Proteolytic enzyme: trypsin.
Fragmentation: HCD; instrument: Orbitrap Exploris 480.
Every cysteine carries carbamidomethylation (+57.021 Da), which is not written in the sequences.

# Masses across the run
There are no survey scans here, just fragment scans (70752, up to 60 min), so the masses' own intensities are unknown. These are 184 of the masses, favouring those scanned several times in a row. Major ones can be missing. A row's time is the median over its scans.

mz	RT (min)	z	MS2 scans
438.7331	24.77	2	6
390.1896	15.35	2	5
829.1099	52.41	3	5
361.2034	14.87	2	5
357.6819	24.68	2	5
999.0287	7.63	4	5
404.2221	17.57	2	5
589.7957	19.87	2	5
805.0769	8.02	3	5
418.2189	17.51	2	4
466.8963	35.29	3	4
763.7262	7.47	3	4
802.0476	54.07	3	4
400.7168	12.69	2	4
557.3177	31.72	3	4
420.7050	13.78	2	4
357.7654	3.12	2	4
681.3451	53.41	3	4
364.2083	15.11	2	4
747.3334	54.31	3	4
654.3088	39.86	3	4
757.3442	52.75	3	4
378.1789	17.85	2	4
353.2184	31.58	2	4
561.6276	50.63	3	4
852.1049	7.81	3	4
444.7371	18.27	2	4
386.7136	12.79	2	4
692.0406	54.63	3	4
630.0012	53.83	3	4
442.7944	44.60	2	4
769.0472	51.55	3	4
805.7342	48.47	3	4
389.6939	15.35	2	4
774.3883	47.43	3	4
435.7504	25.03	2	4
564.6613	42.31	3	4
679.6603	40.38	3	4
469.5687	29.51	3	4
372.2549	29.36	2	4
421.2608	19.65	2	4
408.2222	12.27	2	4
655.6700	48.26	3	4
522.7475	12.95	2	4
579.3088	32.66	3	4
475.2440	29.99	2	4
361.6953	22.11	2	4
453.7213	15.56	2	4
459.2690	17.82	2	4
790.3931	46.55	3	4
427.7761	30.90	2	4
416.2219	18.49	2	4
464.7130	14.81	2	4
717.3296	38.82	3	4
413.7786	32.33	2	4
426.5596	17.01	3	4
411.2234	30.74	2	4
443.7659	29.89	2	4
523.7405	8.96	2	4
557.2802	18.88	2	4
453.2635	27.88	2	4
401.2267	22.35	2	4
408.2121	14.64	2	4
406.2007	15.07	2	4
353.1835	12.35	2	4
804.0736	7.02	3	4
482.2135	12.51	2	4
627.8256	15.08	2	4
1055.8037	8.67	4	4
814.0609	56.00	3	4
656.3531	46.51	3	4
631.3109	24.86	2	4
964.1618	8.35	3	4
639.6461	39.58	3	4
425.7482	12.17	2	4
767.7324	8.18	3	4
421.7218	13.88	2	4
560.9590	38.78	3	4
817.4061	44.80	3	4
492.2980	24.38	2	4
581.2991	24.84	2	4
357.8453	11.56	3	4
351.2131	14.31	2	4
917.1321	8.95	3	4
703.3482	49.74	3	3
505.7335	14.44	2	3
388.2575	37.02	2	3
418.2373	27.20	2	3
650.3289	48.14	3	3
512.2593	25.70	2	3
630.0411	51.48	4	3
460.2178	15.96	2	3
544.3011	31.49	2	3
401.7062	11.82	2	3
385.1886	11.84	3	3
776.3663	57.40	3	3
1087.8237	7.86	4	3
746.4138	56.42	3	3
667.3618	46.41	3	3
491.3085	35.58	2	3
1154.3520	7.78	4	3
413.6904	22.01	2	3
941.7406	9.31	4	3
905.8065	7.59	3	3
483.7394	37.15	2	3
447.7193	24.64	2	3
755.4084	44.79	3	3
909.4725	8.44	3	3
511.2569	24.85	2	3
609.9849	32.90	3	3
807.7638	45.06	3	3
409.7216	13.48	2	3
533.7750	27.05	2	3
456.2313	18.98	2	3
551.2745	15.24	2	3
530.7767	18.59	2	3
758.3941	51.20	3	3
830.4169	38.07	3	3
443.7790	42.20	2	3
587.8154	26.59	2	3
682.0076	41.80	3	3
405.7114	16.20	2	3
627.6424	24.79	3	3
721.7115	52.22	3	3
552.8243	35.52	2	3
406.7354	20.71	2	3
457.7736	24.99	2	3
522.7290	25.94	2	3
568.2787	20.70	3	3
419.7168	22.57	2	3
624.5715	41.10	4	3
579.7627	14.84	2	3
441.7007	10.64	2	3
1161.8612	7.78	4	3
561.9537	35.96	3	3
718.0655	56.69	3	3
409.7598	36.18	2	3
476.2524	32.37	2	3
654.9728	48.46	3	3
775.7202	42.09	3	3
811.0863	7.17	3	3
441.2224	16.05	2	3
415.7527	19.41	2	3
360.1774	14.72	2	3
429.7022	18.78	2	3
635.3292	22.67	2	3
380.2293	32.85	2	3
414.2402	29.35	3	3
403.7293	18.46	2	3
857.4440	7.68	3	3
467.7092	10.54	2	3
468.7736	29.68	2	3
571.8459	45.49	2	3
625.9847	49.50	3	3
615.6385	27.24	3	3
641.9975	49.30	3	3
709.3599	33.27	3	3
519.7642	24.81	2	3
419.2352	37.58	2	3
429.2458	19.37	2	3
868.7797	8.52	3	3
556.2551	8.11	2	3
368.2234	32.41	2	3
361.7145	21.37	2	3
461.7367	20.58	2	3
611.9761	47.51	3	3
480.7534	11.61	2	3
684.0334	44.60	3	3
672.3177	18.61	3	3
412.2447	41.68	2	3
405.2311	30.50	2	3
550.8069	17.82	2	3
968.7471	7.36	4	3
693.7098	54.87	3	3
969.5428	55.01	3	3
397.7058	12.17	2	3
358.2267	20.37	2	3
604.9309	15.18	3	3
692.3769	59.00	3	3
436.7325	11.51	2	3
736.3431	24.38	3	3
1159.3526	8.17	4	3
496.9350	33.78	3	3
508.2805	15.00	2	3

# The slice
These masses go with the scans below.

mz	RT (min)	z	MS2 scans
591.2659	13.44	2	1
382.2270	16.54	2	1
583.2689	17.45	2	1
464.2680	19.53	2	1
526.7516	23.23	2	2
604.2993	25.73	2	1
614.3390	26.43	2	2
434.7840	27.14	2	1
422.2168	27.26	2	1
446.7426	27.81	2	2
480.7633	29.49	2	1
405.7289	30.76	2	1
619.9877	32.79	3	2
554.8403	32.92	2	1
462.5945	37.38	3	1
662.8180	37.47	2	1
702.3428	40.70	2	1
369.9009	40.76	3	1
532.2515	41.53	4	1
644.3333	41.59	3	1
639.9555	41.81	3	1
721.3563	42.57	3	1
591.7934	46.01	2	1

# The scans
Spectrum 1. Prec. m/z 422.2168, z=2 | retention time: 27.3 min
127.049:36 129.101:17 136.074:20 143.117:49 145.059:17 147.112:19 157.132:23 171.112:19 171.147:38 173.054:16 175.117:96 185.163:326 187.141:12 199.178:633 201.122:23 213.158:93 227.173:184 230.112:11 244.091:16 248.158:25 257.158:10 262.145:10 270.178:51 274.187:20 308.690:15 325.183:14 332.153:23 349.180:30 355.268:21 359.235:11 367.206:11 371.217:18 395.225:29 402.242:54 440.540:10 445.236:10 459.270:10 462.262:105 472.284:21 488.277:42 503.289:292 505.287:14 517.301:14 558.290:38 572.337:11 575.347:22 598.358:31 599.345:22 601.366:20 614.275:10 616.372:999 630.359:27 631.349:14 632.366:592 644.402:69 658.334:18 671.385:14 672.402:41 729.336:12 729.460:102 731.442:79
Peak assignments:
147.112 y1
248.158 y2
395.225 y3
558.290 y4
173.054 b2
129.101 y1-H2O
145.059 a2
136.074 imm(Y)
Best hit: GDLYFTK (confidence 90%)

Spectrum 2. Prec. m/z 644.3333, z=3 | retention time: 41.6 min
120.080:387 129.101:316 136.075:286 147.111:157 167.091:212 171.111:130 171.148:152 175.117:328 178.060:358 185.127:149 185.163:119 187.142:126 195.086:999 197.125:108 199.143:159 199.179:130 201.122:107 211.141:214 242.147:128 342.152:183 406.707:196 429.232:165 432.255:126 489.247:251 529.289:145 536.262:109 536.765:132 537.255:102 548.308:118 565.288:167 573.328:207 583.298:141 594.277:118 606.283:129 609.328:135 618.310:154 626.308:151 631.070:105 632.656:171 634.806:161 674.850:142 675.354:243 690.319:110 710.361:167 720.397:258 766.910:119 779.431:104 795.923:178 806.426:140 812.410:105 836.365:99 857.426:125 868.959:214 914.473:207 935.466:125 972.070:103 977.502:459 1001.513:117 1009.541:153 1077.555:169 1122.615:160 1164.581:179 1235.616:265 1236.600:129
Peak assignments:
175.117 y1
573.328 y5
720.397 y6
429.232 y7++
914.473 y8
1077.555 y9
1164.581 y10
1235.616 y11
618.310 y11++
674.850 y12++
710.361 y13++
766.910 y14++
868.959 y16++
195.086 b2
342.152 b3
583.298 b6
565.288 b6-H2O
167.091 a2
171.111 GL internal
185.127 LA internal
211.141 PI internal
242.147 GLA internal
120.080 imm(F)
136.075 imm(Y)
Best hit: GHFGLALASYGHFTSPIR (confidence 99%)

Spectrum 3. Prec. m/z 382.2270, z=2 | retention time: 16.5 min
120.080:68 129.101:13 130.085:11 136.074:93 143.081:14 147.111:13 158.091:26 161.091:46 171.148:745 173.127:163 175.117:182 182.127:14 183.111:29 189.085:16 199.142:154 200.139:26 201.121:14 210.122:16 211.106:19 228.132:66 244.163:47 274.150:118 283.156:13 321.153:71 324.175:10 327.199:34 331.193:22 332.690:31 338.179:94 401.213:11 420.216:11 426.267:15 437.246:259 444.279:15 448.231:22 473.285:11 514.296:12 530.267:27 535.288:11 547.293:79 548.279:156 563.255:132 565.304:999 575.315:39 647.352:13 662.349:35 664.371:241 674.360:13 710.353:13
Peak assignments:
175.117 y1
338.179 y2
437.246 y3
228.132 b3
327.199 b4
426.267 b5
158.091 y1-NH3
321.153 y2-NH3
420.216 y3-NH3
210.122 b3-H2O
200.139 a3
136.074 imm(Y)
Best hit: LGGVVYR (confidence 45%); else IGGVVYR (confidence 45%)

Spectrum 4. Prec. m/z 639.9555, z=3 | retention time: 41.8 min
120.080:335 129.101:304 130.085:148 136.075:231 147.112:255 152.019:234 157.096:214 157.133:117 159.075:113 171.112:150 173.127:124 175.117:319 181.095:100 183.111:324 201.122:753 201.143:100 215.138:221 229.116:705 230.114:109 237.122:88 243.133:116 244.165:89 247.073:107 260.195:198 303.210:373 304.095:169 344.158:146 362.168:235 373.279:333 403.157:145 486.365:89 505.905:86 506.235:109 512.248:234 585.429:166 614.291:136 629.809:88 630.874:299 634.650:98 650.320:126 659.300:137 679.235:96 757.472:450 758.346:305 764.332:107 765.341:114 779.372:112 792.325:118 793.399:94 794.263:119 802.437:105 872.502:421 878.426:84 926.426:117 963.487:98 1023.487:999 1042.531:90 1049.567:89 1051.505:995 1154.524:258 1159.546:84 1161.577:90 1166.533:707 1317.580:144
Peak assignments:
175.117 y1
303.210 y2
650.320 y5
779.372 y6
926.426 y7
1023.487 y8
512.248 y8++
1154.524 y9
1317.580 y10
659.300 y10++
758.346 y12++
157.096 b2
403.157 b4
764.332 b7
129.101 a2
304.095 GMD internal
344.158 PTY-H2O internal
362.168 PTY internal
120.080 imm(F)
136.075 imm(Y)
Best hit: VGMDPTYMPFEMTDKR (confidence 99%)

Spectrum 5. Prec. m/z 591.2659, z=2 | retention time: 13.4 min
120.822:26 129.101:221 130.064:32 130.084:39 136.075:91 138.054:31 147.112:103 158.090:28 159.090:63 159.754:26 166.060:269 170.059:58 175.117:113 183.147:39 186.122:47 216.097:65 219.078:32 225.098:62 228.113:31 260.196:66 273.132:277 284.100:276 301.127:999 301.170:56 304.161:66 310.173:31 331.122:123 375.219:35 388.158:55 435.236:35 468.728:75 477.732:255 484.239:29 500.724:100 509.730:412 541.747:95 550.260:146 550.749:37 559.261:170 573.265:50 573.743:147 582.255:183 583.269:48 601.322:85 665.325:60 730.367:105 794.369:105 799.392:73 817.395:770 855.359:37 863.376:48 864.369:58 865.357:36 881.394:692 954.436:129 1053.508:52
Peak assignments:
175.117 y1
435.236 y3
665.325 y5
794.369 y6
881.394 y7
509.730 y8++
301.127 b2
388.158 b3
158.090 y1-NH3
601.322 y5-CH4SO
730.367 y6-CH4SO
817.395 y7-CH4SO
864.369 y7-NH3
477.732 y8-CH4SO++
500.724 y8-H2O++
273.132 a2
559.261 parent-CH4SO++
582.255 parent-H2O++
225.098 HS internal
136.075 imm(Y)
Best hit: YHSETELM(ox)R (confidence 99%)

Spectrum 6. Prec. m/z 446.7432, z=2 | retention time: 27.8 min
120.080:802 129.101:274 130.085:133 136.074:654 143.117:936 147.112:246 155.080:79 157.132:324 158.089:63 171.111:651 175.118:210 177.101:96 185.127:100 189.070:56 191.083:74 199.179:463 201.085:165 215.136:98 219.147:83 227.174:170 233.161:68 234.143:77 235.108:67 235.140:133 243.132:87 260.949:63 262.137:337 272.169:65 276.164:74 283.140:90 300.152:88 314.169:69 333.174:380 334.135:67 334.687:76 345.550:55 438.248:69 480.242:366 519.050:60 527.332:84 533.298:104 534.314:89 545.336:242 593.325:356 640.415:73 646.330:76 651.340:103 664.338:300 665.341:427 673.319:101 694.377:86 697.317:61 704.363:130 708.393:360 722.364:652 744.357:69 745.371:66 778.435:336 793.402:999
Peak assignments:
147.112 y1
262.137 y2
333.174 y3
480.242 y4
593.325 y5
722.364 y6
793.402 y7
171.111 b2
300.152 b3
129.101 y1-H2O
130.085 y1-NH3
143.117 a2
201.085 AE internal
215.136 EL-CO internal
243.132 EL internal
314.169 AEL internal
334.135 FAD internal
120.080 imm(F)
Best hit: VAELFADK (confidence 99%)

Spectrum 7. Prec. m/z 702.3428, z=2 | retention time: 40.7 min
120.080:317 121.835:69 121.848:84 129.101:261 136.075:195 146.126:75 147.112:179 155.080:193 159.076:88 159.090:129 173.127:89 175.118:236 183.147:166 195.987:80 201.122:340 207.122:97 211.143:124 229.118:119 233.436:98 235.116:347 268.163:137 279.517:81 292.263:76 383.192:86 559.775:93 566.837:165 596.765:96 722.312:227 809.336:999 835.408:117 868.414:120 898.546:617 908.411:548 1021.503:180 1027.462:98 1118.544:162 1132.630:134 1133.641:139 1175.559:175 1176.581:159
Peak assignments:
175.118 y1
722.312 y6
809.336 y7
908.411 y8
1021.503 y9
1118.544 y10
559.775 y10++
1175.559 y11
229.118 b2
383.192 b4
201.122 a2
155.080 GP internal
159.076 SA internal
183.147 PL-CO internal
211.143 PL internal
268.163 LGP internal
Best hit: DLGPLVSAEEM(ox)AR (confidence 99%)

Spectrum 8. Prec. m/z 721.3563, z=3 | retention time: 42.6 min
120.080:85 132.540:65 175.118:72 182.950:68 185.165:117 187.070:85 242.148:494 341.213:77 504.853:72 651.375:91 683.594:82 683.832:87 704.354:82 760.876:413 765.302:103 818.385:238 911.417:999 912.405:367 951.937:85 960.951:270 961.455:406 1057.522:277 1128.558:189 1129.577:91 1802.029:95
Peak assignments:
175.118 y1
651.375 y5
1057.522 y9
1128.558 y10
683.832 y12++
760.876 y14++
818.385 y15++
911.417 y17++
960.951 y18++
242.148 b3
341.213 b4
951.937 y18-H2O++
187.070 GE internal
120.080 imm(F)
961.455 y18++ M+1
Best hit: AGLVGEDGPTHAGSFDLSYLR (confidence 90%)

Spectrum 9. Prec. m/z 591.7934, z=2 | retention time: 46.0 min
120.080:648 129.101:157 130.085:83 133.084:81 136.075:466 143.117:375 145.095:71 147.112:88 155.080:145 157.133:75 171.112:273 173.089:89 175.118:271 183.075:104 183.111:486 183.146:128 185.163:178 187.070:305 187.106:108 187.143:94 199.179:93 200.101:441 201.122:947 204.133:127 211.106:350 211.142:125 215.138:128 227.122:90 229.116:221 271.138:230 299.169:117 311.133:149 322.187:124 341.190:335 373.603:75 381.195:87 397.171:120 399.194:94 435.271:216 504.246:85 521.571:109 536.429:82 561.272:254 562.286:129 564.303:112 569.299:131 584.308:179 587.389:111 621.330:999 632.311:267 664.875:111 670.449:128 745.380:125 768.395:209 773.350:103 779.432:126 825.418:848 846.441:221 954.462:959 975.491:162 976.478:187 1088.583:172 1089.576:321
Peak assignments:
175.118 y1
322.187 y2
435.271 y3
564.303 y4
621.330 y5
768.395 y6
825.418 y7
954.462 y8
229.116 b2
211.106 b2-H2O
397.171 b4-H2O
201.122 a2
187.070 EG internal
120.080 imm(F)
Best hit: EVEGFGELFR (confidence 99%)

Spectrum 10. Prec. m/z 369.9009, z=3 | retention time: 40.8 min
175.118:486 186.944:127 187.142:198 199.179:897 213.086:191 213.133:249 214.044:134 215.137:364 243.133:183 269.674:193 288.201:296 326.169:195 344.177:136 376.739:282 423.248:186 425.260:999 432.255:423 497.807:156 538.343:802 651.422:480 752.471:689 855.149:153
Peak assignments:
175.118 y1
288.201 y2
425.260 y3
213.133 y3++
538.343 y4
269.674 y4++
651.422 y5
752.471 y6
376.739 y6++
497.807 y8++
432.255 y7-H2O++
199.179 a2
187.142 TL-CO internal
215.137 TL internal
243.133 LE internal
326.169 LET-H2O internal
344.177 LET internal
Best hit: LLETLIHLR (confidence 99%)

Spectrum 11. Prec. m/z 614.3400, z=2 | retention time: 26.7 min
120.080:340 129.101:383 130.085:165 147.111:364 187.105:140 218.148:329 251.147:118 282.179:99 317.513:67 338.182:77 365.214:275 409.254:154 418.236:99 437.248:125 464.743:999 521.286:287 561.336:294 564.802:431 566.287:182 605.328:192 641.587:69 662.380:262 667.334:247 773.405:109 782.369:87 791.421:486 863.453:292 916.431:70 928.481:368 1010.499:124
Peak assignments:
147.111 y1
218.148 y2
365.214 y3
561.336 y5
662.380 y6
791.421 y7
928.481 y8
464.743 y8++
521.286 y9++
564.802 y10++
187.105 b2
437.248 b4
566.287 b5
667.334 b6
863.453 b8
129.101 y1-H2O
130.085 y1-NH3
773.405 y7-H2O
282.179 b3-H2O
409.254 a4
605.328 parent-H2O++
251.147 LH internal
120.080 imm(F)
Best hit: VSLHETPVFAK (confidence 99%)

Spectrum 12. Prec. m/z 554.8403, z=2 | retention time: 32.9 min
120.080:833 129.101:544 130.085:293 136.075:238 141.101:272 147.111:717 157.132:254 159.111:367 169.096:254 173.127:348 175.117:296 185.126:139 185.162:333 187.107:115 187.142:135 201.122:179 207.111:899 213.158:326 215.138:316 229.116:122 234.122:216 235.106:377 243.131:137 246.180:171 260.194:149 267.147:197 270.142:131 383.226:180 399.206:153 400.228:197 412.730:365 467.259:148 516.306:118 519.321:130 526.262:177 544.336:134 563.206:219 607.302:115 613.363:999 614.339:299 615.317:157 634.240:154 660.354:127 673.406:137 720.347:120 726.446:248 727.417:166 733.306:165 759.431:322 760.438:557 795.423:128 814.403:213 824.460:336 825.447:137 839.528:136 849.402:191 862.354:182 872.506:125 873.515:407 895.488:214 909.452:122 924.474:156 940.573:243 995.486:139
Peak assignments:
147.111 y1
260.194 y2
516.306 y5
613.363 y6
726.446 y7
839.528 y8
940.573 y9
519.321 y10++
169.096 b2
270.142 b3
383.226 b4
129.101 y1-H2O
130.085 y1-NH3
141.101 a2
467.259 PGQAL internal
Best hit: APTLLPGQALK (confidence 99%)

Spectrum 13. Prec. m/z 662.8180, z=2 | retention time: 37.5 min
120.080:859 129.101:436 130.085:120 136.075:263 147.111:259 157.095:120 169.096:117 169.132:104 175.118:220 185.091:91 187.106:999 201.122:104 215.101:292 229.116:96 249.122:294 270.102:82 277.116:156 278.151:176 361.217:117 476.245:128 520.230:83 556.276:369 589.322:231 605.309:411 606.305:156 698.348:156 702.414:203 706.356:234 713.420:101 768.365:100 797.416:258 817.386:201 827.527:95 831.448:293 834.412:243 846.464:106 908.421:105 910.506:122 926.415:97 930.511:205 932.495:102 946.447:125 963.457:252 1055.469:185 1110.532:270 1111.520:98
Peak assignments:
147.111 y1
278.151 y2
605.309 y5
706.356 y6
834.412 y7
963.457 y8
1110.532 y9
215.101 b2
129.101 y1-H2O
130.085 y1-NH3
817.386 y7-NH3
187.106 a2
249.122 FE-CO internal
277.116 FE internal
120.080 imm(F)
Best hit: DVFEQTPVMMK (confidence 99%)

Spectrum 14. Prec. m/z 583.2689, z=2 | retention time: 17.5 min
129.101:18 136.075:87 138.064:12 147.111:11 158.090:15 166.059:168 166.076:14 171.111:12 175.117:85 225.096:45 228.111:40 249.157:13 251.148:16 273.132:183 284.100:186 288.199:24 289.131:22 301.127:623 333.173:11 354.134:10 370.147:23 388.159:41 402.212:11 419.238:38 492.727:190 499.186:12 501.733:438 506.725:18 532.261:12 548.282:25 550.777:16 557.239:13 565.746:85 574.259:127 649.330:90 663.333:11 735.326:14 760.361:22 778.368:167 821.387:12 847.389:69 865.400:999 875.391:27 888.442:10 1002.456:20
Compared with scan 5, this peptide measures about 15.99 Da lighter. Recurring here: that scan's b2, b3 and y1. Shifted by that mass, divided by the ion's charge: that scan's y3 to 419.238, y5 to 649.330, y6 to 778.368, y7 to 865.400, y8++ to 501.733.
Peak assignments:
175.117 y1
419.238 y3
548.282 y4
649.330 y5
778.368 y6
865.400 y7
1002.456 y8
501.733 y8++
301.127 b2
388.159 b3
158.090 y1-NH3
289.131 y2-NH3
402.212 y3-NH3
760.361 y6-H2O
847.389 y7-H2O
492.727 y8-H2O++
370.147 b3-H2O
499.186 b4-H2O
273.132 a2
574.259 parent-H2O++
225.096 HS internal
354.134 HSE internal
136.075 imm(Y)
Best hit: YHSETELMR (confidence 99%)

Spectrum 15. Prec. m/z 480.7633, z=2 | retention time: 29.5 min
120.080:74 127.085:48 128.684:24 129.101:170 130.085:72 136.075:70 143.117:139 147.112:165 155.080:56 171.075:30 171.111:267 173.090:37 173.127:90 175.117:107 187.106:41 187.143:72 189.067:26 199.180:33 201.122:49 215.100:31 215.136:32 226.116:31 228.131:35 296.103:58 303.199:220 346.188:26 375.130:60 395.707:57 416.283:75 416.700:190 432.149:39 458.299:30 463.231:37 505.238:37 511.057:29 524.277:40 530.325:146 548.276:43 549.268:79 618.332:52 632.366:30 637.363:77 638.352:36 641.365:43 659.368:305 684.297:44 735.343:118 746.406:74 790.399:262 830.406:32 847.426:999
Peak assignments:
147.112 y1
303.199 y3
416.283 y4
530.325 y5
659.368 y6
790.399 y7
395.707 y7++
847.426 y8
171.111 b2
129.101 y1-H2O
130.085 y1-NH3
830.406 y8-NH3
143.117 a2
189.067 GM internal
228.131 NI internal
375.130 MEN internal
432.149 GMEN internal
Best hit: LGMENIGVK (confidence 99%)

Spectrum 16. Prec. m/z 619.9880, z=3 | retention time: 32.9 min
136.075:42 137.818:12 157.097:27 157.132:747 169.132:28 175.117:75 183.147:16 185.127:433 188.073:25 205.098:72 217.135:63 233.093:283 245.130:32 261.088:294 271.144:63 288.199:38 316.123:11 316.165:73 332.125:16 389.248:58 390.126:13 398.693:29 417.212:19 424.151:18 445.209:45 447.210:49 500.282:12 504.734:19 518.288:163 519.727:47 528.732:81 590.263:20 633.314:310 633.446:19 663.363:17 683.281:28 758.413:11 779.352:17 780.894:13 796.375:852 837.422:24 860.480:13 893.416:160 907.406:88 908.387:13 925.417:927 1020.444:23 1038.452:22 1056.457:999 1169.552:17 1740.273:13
Peak assignments: none made
Best hit: unassigned

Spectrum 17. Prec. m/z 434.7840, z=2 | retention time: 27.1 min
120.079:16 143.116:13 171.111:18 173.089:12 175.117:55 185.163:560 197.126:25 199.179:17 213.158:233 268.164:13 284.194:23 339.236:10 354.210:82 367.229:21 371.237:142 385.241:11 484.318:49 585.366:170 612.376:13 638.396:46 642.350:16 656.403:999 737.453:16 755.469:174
Peak assignments:
175.117 y1
371.237 y3
484.318 y4
585.366 y5
656.403 y6
755.469 y7
213.158 b2
284.194 b3
385.241 b4
354.210 y3-NH3
638.396 y6-H2O
737.453 y7-H2O
367.229 b4-H2O
185.163 a2
143.116 VA-CO internal
171.111 VA internal
173.089 AT internal
197.126 PV internal
Best hit: IVATIPVR (confidence 99%)

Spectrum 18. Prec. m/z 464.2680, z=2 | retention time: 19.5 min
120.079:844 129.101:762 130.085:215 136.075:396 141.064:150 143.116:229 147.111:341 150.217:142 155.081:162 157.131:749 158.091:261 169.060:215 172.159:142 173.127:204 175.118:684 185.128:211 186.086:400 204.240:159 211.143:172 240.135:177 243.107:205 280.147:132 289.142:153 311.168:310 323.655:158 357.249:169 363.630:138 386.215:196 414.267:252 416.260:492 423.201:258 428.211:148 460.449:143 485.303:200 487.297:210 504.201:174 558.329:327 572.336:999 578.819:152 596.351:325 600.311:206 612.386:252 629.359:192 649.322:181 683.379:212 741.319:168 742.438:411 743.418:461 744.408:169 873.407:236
Peak assignments: none made
Best hit: not identified

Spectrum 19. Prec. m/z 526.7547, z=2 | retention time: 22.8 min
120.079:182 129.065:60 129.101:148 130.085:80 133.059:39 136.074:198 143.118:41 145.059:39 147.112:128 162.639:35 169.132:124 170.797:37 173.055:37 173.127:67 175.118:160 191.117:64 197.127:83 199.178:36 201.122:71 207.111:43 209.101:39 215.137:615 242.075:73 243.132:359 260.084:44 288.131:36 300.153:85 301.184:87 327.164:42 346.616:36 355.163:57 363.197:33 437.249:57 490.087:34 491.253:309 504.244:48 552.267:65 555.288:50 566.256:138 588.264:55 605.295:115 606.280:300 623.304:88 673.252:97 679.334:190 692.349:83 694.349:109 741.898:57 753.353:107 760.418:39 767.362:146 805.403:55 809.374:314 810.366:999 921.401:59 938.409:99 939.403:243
Peak assignments:
175.118 y1
363.197 y3
491.253 y5
606.280 y6
753.353 y7
810.366 y8
939.403 y9
243.132 b2
300.153 b3
588.264 y6-H2O
921.401 y9-H2O
215.137 a2
129.065 GA internal
145.059 DG-CO internal
173.055 DG internal
120.079 imm(F)
Best hit: LEGFDGATSR (confidence 99%)
Apparently also in the isolation window: LEDAADVYR/2 at m/z 526.26, with y3 437.249, y6 694.349, y7 809.374, y8 938.409

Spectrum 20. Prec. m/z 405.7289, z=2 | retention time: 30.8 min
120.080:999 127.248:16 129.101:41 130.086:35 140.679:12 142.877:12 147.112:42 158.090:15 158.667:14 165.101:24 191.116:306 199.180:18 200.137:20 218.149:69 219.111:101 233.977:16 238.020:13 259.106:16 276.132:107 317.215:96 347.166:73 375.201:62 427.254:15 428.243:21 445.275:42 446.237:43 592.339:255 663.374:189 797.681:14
Peak assignments:
147.112 y1
218.149 y2
317.215 y3
445.275 y4
592.339 y5
663.374 y6
219.111 b2
129.101 y1-H2O
130.086 y1-NH3
200.137 y2-H2O
428.243 y4-NH3
191.116 a2
276.132 FQ internal
375.201 FQV internal
446.237 AFQV internal
120.080 imm(F)
Best hit: FAFQVAK (confidence 99%)

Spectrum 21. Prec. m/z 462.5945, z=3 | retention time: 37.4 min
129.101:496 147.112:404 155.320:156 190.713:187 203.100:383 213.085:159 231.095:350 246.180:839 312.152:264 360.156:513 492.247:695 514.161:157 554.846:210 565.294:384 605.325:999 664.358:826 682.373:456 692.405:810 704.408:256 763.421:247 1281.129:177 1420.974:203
Peak assignments:
147.112 y1
246.180 y2
492.247 y4
605.325 y5
682.373 b6
129.101 y1-H2O
565.294 b5-H2O
664.358 b6-H2O
763.421 b7-H2O
213.085 PD internal
312.152 PDV internal
360.156 LMD internal
Best hit: ELKPDVVLMDVK (confidence 90%)

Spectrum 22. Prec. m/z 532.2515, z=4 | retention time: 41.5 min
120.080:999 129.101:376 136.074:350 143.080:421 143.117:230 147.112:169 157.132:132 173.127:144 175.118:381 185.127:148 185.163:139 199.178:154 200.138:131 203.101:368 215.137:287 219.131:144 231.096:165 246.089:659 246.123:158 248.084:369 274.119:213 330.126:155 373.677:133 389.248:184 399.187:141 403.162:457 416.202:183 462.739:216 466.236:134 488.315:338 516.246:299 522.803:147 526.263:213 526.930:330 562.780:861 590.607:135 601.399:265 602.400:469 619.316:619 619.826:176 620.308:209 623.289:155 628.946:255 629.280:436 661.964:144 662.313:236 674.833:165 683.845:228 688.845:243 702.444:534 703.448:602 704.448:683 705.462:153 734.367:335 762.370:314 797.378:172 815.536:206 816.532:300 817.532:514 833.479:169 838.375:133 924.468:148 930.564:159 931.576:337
Peak assignments:
175.118 y1
466.236 y3
797.378 y6
399.187 y6++
620.308 y10++
688.845 y11++
762.370 y12++
590.607 y14+++
628.946 y15+++
661.964 y16+++
143.080 b2
330.126 VDD internal
120.080 imm(F)
136.074 imm(Y)
629.280 y15+++ M+1
Best hit: AAVDDMFHTLIDHGHYQR (confidence 99%)

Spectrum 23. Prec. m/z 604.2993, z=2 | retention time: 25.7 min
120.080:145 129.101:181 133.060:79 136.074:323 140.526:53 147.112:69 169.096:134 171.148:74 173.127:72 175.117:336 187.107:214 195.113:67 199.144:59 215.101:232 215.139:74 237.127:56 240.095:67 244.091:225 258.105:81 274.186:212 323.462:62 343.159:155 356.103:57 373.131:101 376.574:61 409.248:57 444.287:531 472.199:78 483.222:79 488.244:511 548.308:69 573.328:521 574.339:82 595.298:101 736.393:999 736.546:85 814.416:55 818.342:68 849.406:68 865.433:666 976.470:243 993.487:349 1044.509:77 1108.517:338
Peak assignments:
175.117 y1
274.186 y2
444.287 y4
573.328 y5
736.393 y6
865.433 y7
993.487 y8
1108.517 y9
215.101 b2
343.159 b3
472.199 b4
976.470 y8-NH3
488.244 y8-H2O++
187.107 a2
240.095 QE-H2O internal
244.091 DQ internal
258.105 QE internal
373.131 DQE internal
136.074 imm(Y)
Best hit: VDQEYEGIVR (confidence 99%)

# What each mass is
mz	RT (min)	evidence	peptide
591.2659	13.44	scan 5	YHSETELM(ox)R
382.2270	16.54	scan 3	LGGVVYR (I or L uncertain)
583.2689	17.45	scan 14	YHSETELMR
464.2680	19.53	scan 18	not assigned
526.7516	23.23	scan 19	LEGFDGATSR
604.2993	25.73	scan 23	VDQEYEGIVR
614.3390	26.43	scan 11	VSLHETPVFAK
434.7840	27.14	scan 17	IVATIPVR
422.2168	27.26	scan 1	GDLYFTK
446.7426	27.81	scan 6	VAELFADK
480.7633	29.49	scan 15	LGMENIGVK
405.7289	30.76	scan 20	FAFQVAK
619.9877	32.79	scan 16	not assigned
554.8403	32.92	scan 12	APTLLPGQALK
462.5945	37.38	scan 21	ELKPDVVLMDVK
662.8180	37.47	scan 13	DVFEQTPVMMK
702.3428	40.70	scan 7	DLGPLVSAEEM(ox)AR
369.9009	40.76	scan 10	LLETLIHLR
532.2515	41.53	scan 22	AAVDDMFHTLIDHGHYQR
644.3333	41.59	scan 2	GHFGLALASYGHFTSPIR
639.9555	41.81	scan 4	VGMDPTYMPFEMTDKR
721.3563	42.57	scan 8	AGLVGEDGPTHAGSFDLSYLR
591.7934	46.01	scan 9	EVEGFGELFR